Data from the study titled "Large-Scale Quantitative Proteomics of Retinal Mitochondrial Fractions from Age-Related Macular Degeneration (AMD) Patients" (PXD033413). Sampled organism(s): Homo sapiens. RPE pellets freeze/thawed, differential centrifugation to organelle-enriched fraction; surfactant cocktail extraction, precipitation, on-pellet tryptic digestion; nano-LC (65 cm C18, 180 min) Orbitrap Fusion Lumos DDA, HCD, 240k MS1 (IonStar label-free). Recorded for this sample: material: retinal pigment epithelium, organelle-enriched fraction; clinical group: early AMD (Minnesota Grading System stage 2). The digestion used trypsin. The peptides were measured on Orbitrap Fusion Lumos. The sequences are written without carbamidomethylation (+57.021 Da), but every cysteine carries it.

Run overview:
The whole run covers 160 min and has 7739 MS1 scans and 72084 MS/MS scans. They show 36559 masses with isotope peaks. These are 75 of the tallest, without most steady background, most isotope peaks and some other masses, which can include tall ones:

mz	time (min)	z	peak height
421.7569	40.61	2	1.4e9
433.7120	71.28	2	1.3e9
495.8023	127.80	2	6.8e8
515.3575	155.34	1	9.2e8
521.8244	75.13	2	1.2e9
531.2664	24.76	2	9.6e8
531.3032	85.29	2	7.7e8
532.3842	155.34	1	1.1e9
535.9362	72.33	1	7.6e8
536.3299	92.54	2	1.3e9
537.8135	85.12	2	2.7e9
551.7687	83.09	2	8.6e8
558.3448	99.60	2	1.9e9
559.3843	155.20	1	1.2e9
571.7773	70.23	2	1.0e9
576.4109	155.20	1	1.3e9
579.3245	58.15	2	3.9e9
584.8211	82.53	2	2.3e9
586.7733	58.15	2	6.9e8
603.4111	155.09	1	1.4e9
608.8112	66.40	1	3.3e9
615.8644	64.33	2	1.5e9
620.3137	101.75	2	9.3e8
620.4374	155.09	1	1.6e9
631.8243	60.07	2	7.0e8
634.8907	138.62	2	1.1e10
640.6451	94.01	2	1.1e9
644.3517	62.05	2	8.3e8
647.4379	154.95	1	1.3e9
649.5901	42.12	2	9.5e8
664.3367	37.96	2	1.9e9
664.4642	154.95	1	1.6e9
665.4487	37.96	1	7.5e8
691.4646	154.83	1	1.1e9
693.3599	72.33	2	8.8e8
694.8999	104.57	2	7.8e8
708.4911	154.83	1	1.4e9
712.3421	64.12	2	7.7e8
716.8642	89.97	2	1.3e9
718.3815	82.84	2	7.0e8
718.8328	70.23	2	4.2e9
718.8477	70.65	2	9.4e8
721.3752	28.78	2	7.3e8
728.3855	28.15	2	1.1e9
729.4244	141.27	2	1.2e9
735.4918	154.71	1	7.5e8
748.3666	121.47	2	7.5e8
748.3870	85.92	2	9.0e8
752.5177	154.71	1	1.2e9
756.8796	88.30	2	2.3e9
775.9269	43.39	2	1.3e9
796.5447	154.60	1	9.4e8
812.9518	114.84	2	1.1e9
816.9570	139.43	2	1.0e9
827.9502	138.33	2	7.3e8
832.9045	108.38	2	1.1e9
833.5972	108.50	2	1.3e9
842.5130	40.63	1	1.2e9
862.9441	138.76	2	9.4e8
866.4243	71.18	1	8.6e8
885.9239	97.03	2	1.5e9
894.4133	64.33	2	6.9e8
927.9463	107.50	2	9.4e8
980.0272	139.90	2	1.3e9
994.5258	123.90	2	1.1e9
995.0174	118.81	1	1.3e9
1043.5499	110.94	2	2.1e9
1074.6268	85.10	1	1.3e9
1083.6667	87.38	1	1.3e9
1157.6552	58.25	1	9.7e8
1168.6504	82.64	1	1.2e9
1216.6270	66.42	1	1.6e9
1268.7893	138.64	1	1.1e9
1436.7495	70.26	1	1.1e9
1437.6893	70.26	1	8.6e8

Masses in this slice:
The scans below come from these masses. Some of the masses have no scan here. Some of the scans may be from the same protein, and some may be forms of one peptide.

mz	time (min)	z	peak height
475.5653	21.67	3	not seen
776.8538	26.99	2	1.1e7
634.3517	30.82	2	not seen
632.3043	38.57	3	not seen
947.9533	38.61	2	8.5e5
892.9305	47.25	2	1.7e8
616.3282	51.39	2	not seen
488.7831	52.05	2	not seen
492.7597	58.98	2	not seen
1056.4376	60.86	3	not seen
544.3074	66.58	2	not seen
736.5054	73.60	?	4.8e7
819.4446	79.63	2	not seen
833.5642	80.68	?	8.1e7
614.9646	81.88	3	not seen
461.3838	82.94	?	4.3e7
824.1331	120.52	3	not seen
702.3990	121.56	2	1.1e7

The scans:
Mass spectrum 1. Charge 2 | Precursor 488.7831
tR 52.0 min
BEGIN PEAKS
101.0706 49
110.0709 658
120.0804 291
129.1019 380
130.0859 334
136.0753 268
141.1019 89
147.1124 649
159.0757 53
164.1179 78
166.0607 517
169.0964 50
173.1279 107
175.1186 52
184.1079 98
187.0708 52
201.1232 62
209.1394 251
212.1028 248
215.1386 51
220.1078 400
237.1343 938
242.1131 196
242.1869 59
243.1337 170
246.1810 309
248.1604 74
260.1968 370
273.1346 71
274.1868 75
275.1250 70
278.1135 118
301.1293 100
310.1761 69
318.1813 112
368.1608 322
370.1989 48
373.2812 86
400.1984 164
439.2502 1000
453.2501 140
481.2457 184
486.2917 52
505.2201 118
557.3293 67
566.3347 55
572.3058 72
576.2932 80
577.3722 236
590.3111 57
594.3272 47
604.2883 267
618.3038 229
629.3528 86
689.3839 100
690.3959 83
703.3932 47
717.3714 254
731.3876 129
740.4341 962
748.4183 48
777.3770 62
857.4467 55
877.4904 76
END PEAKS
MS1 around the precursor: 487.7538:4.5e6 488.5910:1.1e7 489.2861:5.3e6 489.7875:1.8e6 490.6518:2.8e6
ID: VHYGFILK
Probability: 0.99
Next best: none
Annotated peaks: immonium H = 110.0709; immonium F = 120.0804; y1-H2O = 129.1019; y1-NH3 = 130.0859; immonium Y = 136.0753; y1 = 147.1124; a2 = 209.1394; b4-H2O(2+) = 220.1078; b2 = 237.1343; y2-H2O = 242.1869; y2 = 260.1968; internal HY-CO = 273.1346; internal HY = 301.1293; internal GFI = 318.1813; internal YGF = 368.1608; y3 = 373.2812; b3 = 400.1984; y7(2+) = 439.2502; internal YGFI = 481.2457; internal HYGF = 505.2201; a5 = 576.2932; y5 = 577.3722; b5 = 604.2883; b6 = 717.3714; y6 = 740.4341; y7 = 877.4904

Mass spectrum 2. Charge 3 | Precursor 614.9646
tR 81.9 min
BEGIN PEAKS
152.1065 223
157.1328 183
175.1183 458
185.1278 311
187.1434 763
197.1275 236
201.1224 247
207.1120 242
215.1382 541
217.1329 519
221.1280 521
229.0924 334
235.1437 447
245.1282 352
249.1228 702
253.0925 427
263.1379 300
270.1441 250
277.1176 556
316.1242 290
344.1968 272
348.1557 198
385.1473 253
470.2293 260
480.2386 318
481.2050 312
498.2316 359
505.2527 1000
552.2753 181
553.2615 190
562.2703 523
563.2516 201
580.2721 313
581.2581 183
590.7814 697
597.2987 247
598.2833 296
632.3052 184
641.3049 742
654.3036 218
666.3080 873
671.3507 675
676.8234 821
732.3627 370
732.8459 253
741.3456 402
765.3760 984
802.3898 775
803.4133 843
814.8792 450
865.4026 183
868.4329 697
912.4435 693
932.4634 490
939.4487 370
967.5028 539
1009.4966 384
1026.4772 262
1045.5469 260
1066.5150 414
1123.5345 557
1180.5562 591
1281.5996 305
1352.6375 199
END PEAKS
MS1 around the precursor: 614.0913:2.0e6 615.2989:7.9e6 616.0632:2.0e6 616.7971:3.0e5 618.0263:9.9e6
ID: LTFEATGPSHMSFYVR
Probability: 0.99
Next best: none
Annotated peaks: y1 = 175.1183; a2 = 187.1434; b2-H2O = 197.1275; b2 = 215.1382; b3-H2O = 344.1968; internal FEA = 348.1557; y7(2+) = 470.2293; y9-H2O(2+) = 553.2615; y9(2+) = 562.2703; y10(2+) = 590.7814; y11-H2O(2+) = 632.3052; y11(2+) = 641.3049; y5 = 671.3507; y12(2+) = 676.8234; y13(2+) = 741.3456; y6 = 802.3898; y14(2+) = 814.8792; y15(2+) = 865.4026; y7 = 939.4487; y8 = 1026.4772; y9 = 1123.5345; y10 = 1180.5562; y11 = 1281.5996; y12 = 1352.6375

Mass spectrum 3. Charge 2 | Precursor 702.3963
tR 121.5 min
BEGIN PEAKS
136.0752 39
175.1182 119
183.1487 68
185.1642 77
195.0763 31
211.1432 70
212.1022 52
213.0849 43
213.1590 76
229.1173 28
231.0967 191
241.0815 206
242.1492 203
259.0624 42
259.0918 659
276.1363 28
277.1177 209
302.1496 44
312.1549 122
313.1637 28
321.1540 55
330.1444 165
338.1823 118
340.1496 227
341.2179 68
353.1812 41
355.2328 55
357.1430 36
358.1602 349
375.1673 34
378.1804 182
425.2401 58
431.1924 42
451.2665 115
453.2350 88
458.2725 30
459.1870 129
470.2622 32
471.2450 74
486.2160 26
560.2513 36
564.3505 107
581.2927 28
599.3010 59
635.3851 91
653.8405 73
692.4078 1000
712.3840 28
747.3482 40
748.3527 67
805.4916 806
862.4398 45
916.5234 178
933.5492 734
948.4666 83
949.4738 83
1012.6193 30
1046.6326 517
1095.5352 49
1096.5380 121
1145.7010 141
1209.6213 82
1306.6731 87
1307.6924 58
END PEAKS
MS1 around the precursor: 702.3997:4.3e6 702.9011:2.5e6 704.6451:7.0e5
ID: EEVLQLGALIYR
Probability: 0.99
Next best: none
Annotated peaks: immonium Y = 136.0752; y1 = 175.1182; internal VL-CO = 185.1642; internal VL = 213.1590; internal EV = 229.1173; a2 = 231.0967; b2-H2O = 241.0815; internal LQ = 242.1492; b2 = 259.0918; y2-NH3 = 321.1540; y2 = 338.1823; b3-H2O = 340.1496; internal VLQ = 341.2179; internal LQL = 355.2328; b3 = 358.1602; y3 = 451.2665; b4-H2O = 453.2350; internal EVLQ = 470.2622; b4 = 471.2450; y4 = 564.3505; b5-H2O = 581.2927; b5 = 599.3010; y5 = 635.3851; y6 = 692.4078; b6 = 712.3840; y7 = 805.4916; y8-NH3 = 916.5234; y8 = 933.5492; y9 = 1046.6326; y10 = 1145.7010

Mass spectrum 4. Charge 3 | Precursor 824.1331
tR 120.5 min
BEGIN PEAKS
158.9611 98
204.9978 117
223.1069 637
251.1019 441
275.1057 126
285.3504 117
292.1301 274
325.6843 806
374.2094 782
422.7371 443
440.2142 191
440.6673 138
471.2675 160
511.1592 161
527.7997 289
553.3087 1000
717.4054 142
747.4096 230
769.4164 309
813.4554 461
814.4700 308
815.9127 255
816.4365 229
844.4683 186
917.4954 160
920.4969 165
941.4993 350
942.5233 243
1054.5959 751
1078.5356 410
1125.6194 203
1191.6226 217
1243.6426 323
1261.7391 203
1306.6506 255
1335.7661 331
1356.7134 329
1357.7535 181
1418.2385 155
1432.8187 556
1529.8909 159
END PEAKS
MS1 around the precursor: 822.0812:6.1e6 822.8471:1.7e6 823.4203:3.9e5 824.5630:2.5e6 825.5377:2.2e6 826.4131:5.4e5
ID: KGGAPAAPPPPPPPLAPPLIMENLK
Probability: 0.90
Next best: none
Annotated peaks: b8(2+) = 325.6843; b9(2+) = 374.2094; b10(2+) = 422.7371; b11(2+) = 471.2675; y9(2+) = 527.7997; b7 = 553.3087; b9 = 747.4096; b10 = 844.4683; y9 = 1054.5959; y10 = 1125.6194; y12 = 1335.7661; y13 = 1432.8187; y14 = 1529.8909

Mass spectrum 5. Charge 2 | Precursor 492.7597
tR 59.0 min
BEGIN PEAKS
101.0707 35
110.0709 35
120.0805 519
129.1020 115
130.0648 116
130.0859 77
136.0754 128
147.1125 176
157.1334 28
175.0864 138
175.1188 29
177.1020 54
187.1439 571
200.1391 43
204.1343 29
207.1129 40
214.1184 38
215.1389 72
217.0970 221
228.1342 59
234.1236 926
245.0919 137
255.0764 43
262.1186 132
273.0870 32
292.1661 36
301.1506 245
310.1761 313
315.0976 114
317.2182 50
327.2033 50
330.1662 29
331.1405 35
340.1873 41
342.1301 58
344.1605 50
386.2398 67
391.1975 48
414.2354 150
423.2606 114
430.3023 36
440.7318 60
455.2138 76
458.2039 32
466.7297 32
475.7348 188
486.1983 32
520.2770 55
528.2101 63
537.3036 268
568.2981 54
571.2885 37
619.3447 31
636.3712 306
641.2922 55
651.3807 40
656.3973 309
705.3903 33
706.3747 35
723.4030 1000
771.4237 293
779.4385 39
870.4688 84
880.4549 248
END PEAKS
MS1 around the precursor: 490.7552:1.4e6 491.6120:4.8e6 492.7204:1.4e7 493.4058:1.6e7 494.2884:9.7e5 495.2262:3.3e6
ID: NFSVNLYK
Probability: 0.99
Next best: none
Annotated peaks: immonium F = 120.0805; y1-H2O = 129.1020; y1-NH3 = 130.0859; immonium Y = 136.0754; y1 = 147.1125; internal NL-CO = 200.1391; internal VN = 214.1184; internal NL = 228.1342; a2 = 234.1236; b2-NH3 = 245.0919; b2 = 262.1186; y2-H2O = 292.1661; internal SVN = 301.1506; y2 = 310.1761; internal VNL = 327.2033; b3-H2O = 331.1405; internal NLY = 391.1975; internal SVNL = 414.2354; y3 = 423.2606; y4-NH3 = 520.2770; y4 = 537.3036; y5-NH3 = 619.3447; y5 = 636.3712; y6-H2O = 705.3903; y6-NH3 = 706.3747; y6 = 723.4030; y7 = 870.4688
Probably mixed in: TIDPELLGK/2 at m/z 493.28, with y2 = 204.1343; b2 = 215.1389; y3 = 317.2182; b3 = 330.1662; y4 = 430.3023; y6 = 656.3973; y7 = 771.4237

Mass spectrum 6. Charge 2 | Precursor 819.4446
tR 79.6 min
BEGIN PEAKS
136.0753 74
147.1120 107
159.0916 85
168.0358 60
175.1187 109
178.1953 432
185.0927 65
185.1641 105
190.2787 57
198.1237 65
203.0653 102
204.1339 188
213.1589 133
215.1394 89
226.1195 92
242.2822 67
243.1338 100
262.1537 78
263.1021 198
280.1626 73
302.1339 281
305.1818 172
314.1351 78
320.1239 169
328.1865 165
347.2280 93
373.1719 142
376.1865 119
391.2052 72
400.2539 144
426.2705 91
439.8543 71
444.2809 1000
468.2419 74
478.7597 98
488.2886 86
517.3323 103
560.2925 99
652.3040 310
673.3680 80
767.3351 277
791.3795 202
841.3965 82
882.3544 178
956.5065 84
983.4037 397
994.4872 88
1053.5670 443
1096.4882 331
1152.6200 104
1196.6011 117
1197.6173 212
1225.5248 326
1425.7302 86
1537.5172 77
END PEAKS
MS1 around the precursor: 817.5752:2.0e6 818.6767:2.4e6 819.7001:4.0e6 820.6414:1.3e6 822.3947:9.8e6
ID: SDIGLVGNHIDVLTGK
Probability: 0.99
Next best: none
Annotated peaks: y1 = 147.1120; b2 = 203.0653; y2 = 204.1339; y3 = 305.1818; b4 = 373.1719; y4-H2O = 400.2539; b5-H2O = 468.2419; y5 = 517.3323; y10 = 1053.5670; y11 = 1152.6200

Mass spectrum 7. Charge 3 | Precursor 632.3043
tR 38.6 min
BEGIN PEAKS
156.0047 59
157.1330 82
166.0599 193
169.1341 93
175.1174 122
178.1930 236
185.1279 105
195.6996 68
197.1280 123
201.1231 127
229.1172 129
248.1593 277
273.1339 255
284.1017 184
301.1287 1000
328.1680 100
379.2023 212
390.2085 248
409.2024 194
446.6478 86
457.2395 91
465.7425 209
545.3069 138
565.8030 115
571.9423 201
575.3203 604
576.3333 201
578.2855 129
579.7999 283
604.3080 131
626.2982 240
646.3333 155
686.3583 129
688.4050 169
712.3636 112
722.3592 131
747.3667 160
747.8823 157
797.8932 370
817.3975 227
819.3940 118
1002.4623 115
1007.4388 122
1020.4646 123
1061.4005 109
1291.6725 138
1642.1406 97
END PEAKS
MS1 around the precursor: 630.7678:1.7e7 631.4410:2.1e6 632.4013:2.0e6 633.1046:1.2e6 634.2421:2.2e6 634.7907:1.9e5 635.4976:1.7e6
ID: YHTAMSDGSEKIPVMTK
Probability: 0.99
Next best: none
Annotated peaks: internal PV-CO = 169.1341; internal PV = 197.1280; y2 = 248.1593; a2 = 273.1339; b2 = 301.1287; internal PVM = 328.1680; y3 = 379.2023; y10(2+) = 545.3069; y5 = 575.3203; prec-H2O(3+) = 626.2982; y12(2+) = 646.3333; y6 = 688.4050; y14(2+) = 747.3667; y15(2+) = 797.8932; b10-H2O = 1061.4005; y12 = 1291.6725

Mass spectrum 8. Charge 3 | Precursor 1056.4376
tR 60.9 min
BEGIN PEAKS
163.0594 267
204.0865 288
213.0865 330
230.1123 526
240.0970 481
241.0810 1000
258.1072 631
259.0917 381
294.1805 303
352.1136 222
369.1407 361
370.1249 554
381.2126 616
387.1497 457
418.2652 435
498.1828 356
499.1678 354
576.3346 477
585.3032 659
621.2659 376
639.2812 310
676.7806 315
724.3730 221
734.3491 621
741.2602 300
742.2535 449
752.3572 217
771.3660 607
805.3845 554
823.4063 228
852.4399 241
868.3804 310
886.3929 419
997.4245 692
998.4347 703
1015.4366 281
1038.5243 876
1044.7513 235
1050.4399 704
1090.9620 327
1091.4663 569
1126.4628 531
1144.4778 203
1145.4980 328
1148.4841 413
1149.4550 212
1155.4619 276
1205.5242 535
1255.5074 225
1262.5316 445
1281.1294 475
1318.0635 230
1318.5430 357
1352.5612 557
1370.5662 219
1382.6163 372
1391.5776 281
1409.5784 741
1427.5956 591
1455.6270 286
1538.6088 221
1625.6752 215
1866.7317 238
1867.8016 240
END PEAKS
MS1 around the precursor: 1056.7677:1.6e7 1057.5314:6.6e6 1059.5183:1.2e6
ID: not identified

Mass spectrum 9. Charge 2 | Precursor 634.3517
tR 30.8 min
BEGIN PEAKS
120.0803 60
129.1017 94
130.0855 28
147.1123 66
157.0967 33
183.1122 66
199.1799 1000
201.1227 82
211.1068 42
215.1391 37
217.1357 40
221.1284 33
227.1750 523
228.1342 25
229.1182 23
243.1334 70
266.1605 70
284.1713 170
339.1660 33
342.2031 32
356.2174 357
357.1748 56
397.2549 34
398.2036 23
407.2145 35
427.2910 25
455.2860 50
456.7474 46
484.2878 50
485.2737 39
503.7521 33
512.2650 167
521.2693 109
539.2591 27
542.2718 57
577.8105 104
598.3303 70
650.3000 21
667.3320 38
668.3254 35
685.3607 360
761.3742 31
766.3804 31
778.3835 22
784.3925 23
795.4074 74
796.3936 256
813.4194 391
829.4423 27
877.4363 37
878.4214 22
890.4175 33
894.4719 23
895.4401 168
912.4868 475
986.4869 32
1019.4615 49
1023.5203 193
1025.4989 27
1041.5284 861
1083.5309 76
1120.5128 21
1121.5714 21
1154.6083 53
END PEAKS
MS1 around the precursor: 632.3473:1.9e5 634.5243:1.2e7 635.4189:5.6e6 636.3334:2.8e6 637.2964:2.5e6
ID: LIEVQSNSLHK
Probability: 0.99
Next best: none
Annotated peaks: y1-H2O = 129.1017; y1-NH3 = 130.0855; y1 = 147.1123; internal SL-H2O = 183.1122; a2 = 199.1799; internal SL = 201.1227; internal EV-H2O = 211.1068; internal IE-CO = 215.1391; b2 = 227.1750; internal VQ = 228.1342; internal EV = 229.1182; internal IE = 243.1334; y2-H2O = 266.1605; y2 = 284.1713; internal EVQ-H2O = 339.1660; internal IEV = 342.2031; b3 = 356.2174; internal EVQ = 357.1748; y3 = 397.2549; y7-H2O(2+) = 398.2036; y7(2+) = 407.2145; a4 = 427.2910; b4 = 455.2860; y8(2+) = 456.7474; y4 = 484.2878; y9-H2O(2+) = 512.2650; y9(2+) = 521.2693; y10(2+) = 577.8105; y5 = 598.3303; y6 = 685.3607; y7-H2O = 795.4074; y7-NH3 = 796.3936; y7 = 813.4194; y8-H2O = 894.4719; y8 = 912.4868; y9-H2O = 1023.5203; y9 = 1041.5284; y10 = 1154.6083

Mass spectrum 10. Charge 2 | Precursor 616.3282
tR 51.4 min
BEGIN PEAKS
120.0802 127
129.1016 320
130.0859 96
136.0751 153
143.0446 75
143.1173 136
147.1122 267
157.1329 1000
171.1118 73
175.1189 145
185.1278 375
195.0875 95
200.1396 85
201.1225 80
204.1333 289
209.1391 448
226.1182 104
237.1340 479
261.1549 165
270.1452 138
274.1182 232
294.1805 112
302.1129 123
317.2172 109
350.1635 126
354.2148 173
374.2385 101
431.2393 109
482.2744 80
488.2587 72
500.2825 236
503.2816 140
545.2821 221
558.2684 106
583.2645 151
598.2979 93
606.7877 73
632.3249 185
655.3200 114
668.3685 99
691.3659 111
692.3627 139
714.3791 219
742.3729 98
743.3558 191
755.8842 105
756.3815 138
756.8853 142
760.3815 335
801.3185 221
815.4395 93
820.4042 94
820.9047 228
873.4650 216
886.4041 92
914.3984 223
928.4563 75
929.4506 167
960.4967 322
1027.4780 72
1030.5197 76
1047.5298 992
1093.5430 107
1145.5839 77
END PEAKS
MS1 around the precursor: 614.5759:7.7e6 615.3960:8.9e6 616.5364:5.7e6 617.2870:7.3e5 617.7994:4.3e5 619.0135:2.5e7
ID: ALSSLQEELNK
Probability: 0.99
Next best: none
Annotated peaks: y1-H2O = 129.1016; y1-NH3 = 130.0859; y1 = 147.1122; a2 = 157.1329; b2 = 185.1278; y2 = 261.1549; y3 = 374.2385; y4 = 503.2816; y5 = 632.3249; y6-H2O = 742.3729; y6-NH3 = 743.3558; y6 = 760.3815; y7 = 873.4650; y8 = 960.4967; y9 = 1047.5298
Probably mixed in: HGESEFNLLGK/2 at m/z 615.81, with b2 = 195.0875; y2 = 204.1333; y3 = 317.2172; b7 = 801.3185; b8 = 914.3984; b9 = 1027.4780; y10 = 1093.5430

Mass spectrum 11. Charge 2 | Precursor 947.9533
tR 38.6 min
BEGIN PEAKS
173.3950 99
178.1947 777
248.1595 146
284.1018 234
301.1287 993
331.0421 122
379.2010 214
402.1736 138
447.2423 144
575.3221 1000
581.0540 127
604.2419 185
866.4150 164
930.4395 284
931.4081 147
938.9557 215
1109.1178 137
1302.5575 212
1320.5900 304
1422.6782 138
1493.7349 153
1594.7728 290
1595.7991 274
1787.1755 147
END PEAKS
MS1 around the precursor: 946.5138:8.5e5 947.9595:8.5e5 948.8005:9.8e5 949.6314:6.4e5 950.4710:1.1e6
Same neutral mass as scan 7, in a different charge state and at about the same time. The peaks in common include scan 7's b2, y2, y3 and y5.
ID: YHTAMSDGSEKIPVMTK
Probability: 0.90
Next best: none
Annotated peaks: y2 = 248.1595; b2 = 301.1287; y3 = 379.2010; b3 = 402.1736; y5 = 575.3221; y16(2+) = 866.4150; prec-H2O(2+) = 938.9557; b12-H2O = 1302.5575; b12 = 1320.5900; y13 = 1422.6782; y14 = 1493.7349; y15 = 1594.7728

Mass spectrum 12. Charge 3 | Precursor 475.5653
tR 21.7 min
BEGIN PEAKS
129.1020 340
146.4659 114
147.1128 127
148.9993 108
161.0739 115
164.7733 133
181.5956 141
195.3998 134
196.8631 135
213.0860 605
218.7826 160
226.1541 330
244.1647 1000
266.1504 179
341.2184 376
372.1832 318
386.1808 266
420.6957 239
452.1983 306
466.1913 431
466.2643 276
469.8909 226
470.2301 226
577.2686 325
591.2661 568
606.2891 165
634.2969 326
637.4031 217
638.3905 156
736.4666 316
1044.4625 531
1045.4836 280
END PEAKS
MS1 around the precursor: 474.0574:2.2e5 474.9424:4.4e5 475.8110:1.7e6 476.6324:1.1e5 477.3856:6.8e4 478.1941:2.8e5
ID: YRGQEHCLHPK
Probability: 0.99
Next best: none
Annotated peaks: y1-H2O = 129.1020; y1 = 147.1128; y2-H2O = 226.1541; y2 = 244.1647; b6(2+) = 386.1808; b7(2+) = 466.1913; prec-NH3(3+) = 469.8909; prec-NH3(3+) iso1 = 470.2301; b9(2+) = 591.2661; b5 = 634.2969; b8 = 1044.4625

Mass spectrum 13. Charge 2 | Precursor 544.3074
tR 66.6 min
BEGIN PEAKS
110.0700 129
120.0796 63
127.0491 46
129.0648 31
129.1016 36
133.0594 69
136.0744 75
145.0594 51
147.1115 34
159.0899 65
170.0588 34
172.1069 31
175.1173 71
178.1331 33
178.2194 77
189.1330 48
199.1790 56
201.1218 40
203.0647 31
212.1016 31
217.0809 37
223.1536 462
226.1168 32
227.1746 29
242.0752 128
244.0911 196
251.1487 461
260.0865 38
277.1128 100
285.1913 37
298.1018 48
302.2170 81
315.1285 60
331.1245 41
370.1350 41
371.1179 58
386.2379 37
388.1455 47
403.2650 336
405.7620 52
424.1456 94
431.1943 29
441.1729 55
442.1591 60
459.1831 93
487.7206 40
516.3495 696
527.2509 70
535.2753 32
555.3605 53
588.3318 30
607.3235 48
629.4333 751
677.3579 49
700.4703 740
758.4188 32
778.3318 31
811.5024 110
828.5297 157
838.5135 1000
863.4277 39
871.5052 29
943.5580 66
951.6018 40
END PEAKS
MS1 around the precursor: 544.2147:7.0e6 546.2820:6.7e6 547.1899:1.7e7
ID: GSDQAIITLR(me)
Probability: 0.90
Next best: none
Annotated peaks: b2-H2O = 127.0491; b2 = 145.0594; y1-NH3 = 172.1069; y1 = 189.1330; internal II-CO = 199.1790; internal SD = 203.0647; internal II = 227.1746; b3-H2O = 242.0752; internal DQ = 244.0911; b3 = 260.0865; y2-NH3 = 285.1913; y2 = 302.2170; internal DQA = 315.1285; internal SDQ = 331.1245; b4-H2O = 370.1350; b4-NH3 = 371.1179; y3-NH3 = 386.2379; b4 = 388.1455; y3 = 403.2650; y7-H2O(2+) = 405.7620; b5-H2O = 441.1729; b5-NH3 = 442.1591; b5 = 459.1831; y4 = 516.3495; y5 = 629.4333; y6 = 700.4703; y7-NH3 = 811.5024; y7 = 828.5297; y8 = 943.5580

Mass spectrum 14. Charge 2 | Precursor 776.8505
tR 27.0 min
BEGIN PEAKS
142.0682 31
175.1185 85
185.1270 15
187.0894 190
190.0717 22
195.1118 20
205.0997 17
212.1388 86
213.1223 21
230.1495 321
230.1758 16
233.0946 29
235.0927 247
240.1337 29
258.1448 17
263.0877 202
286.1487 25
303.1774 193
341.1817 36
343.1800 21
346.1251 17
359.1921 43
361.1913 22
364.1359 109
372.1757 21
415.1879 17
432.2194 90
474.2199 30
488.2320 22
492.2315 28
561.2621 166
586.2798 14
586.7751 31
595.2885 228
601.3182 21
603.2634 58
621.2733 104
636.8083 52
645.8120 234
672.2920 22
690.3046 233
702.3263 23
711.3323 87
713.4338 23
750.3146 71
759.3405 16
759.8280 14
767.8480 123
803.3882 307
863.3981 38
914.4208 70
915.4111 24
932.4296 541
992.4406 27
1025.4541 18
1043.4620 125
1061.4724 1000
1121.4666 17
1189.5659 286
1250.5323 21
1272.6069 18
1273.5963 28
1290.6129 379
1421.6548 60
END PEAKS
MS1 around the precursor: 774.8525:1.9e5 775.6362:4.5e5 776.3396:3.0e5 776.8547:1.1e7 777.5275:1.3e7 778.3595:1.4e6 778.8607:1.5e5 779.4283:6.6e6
ID: MMTKEELEEEQR
Probability: 0.99
Next best: none
Annotated peaks: y1 = 175.1185; internal MT-CO = 205.0997; internal TK-H2O = 212.1388; internal TK = 230.1495; internal MT = 233.0946; a2 = 235.0927; internal KE-H2O = 240.1337; internal KE = 258.1448; b2 = 263.0877; y2-NH3 = 286.1487; y2 = 303.1774; internal TKE-H2O = 341.1817; internal MTK-H2O = 343.1800; b3-H2O = 346.1251; internal TKE = 359.1921; internal MTK = 361.1913; b3 = 364.1359; internal EEL = 372.1757; y3 = 432.2194; b4-H2O = 474.2199; internal TKEE = 488.2320; b4 = 492.2315; y4 = 561.2621; y9-H2O(2+) = 586.2798; y9-NH3(2+) = 586.7751; y9(2+) = 595.2885; b5-H2O = 603.2634; b5 = 621.2733; y10-H2O(2+) = 636.8083; y10(2+) = 645.8120; y5-H2O = 672.2920; y5 = 690.3046; y11-H2O(2+) = 702.3263; y11(2+) = 711.3323; b6 = 750.3146; prec-H2O(2+) = 767.8480; y6 = 803.3882; b7 = 863.3981; y7-H2O = 914.4208; y7-NH3 = 915.4111; y7 = 932.4296; b8 = 992.4406; y8-H2O = 1043.4620; y8 = 1061.4724; y9 = 1189.5659; b10 = 1250.5323; y10-H2O = 1272.6069; y10-NH3 = 1273.5963; y10 = 1290.6129; y11 = 1421.6548

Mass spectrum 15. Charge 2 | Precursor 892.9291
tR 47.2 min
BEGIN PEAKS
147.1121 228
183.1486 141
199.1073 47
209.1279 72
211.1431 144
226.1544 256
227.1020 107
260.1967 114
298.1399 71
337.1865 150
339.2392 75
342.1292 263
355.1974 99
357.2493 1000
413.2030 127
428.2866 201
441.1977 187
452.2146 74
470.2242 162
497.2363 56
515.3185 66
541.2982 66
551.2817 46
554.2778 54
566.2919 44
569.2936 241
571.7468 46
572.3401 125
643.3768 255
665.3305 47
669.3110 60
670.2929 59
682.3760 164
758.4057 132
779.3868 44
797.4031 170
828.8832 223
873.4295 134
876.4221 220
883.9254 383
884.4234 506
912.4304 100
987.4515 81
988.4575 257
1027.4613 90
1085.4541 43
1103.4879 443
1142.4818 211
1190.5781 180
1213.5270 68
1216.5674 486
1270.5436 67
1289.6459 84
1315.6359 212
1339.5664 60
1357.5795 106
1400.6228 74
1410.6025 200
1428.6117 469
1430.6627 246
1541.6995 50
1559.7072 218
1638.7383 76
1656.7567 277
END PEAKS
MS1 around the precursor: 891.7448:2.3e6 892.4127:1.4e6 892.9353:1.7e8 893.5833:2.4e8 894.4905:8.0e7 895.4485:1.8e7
ID: KPEDVLDDDDAGSAPLK
Probability: 0.99
Next best: none
Annotated peaks: y1 = 147.1121; internal PL-CO = 183.1486; internal PE-CO = 199.1073; b2-NH3 = 209.1279; internal PL = 211.1431; b2 = 226.1544; internal PE = 227.1020; y2 = 260.1967; b3-H2O = 337.1865; y3-H2O = 339.2392; internal PED = 342.1292; b3 = 355.1974; y3 = 357.2493; y4 = 428.2866; internal PEDV = 441.1977; b4-H2O = 452.2146; b4 = 470.2242; y5 = 515.3185; a5 = 541.2982; b5-H2O = 551.2817; internal PEDVL = 554.2778; b5 = 569.2936; b10(2+) = 571.7468; y6 = 572.3401; y7 = 643.3768; internal PEDVLD = 669.3110; b6 = 682.3760; y8 = 758.4057; b7-H2O = 779.3868; b7 = 797.4031; y16(2+) = 828.8832; y9 = 873.4295; prec-H2O(2+) = 883.9254; prec-NH3(2+) = 884.4234; b8 = 912.4304; y10 = 988.4575; b9 = 1027.4613; y11 = 1103.4879; b10 = 1142.4818; b11 = 1213.5270; y12 = 1216.5674; b12 = 1270.5436; y13 = 1315.6359; b13-H2O = 1339.5664; b13 = 1357.5795; a14 = 1400.6228; b14-H2O = 1410.6025; b14 = 1428.6117; y14 = 1430.6627; y15-H2O = 1541.6995; y15 = 1559.7072; b16 = 1638.7383; y16 = 1656.7567

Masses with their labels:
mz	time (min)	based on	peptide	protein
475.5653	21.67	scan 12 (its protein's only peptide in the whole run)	YRGQEHCLHPK	CXCL14 (rests on one peptide)
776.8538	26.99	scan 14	MMTKEELEEEQR	MXRA7
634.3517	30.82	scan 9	LIEVQSNSLHK	ERMP1
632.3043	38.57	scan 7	YHTAMSDGSEKIPVMTK	MYO7A
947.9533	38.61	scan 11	YHTAMSDGSEKIPVMTK	MYO7A
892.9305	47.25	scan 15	KPEDVLDDDDAGSAPLK	BSG
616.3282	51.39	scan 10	ALSSLQEELNK	CCPG1
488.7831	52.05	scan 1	VHYGFILK	ASPH
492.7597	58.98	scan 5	NFSVNLYK	SAMM50
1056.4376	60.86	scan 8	not assigned	-
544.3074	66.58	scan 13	GSDQAIITLR(me)	BSG
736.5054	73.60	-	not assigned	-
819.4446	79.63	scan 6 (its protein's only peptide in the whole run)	SDIGLVGNHIDVLTGK	EDEM2 (rests on one peptide)
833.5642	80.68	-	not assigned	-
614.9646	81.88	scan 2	LTFEATGPSHMSFYVR	ERMP1
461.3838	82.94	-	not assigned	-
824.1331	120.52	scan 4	KGGAPAAPPPPPPPLAPPLIMENLK	LMOD1
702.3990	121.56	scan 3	EEVLQLGALIYR	MYO7A

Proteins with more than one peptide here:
- Scans 2 and 9: 2 peptides of Endoplasmic reticulum metallopeptidase 1 (ERMP1, Q7Z2K6). These scans cover residues 146-156 and 790-805 of its 904 residues.
- Scans 3, 7 and 11: 2 peptides of Unconventional myosin-VIIa (MYO7A, Q13402). These scans cover residues 1057-1073 and 2032-2043 of its 2215 residues.
- Scans 13 and 15: 2 peptides of Basigin (BSG, P35613). These scans cover residues 308-317 and 350-366 of its 385 residues.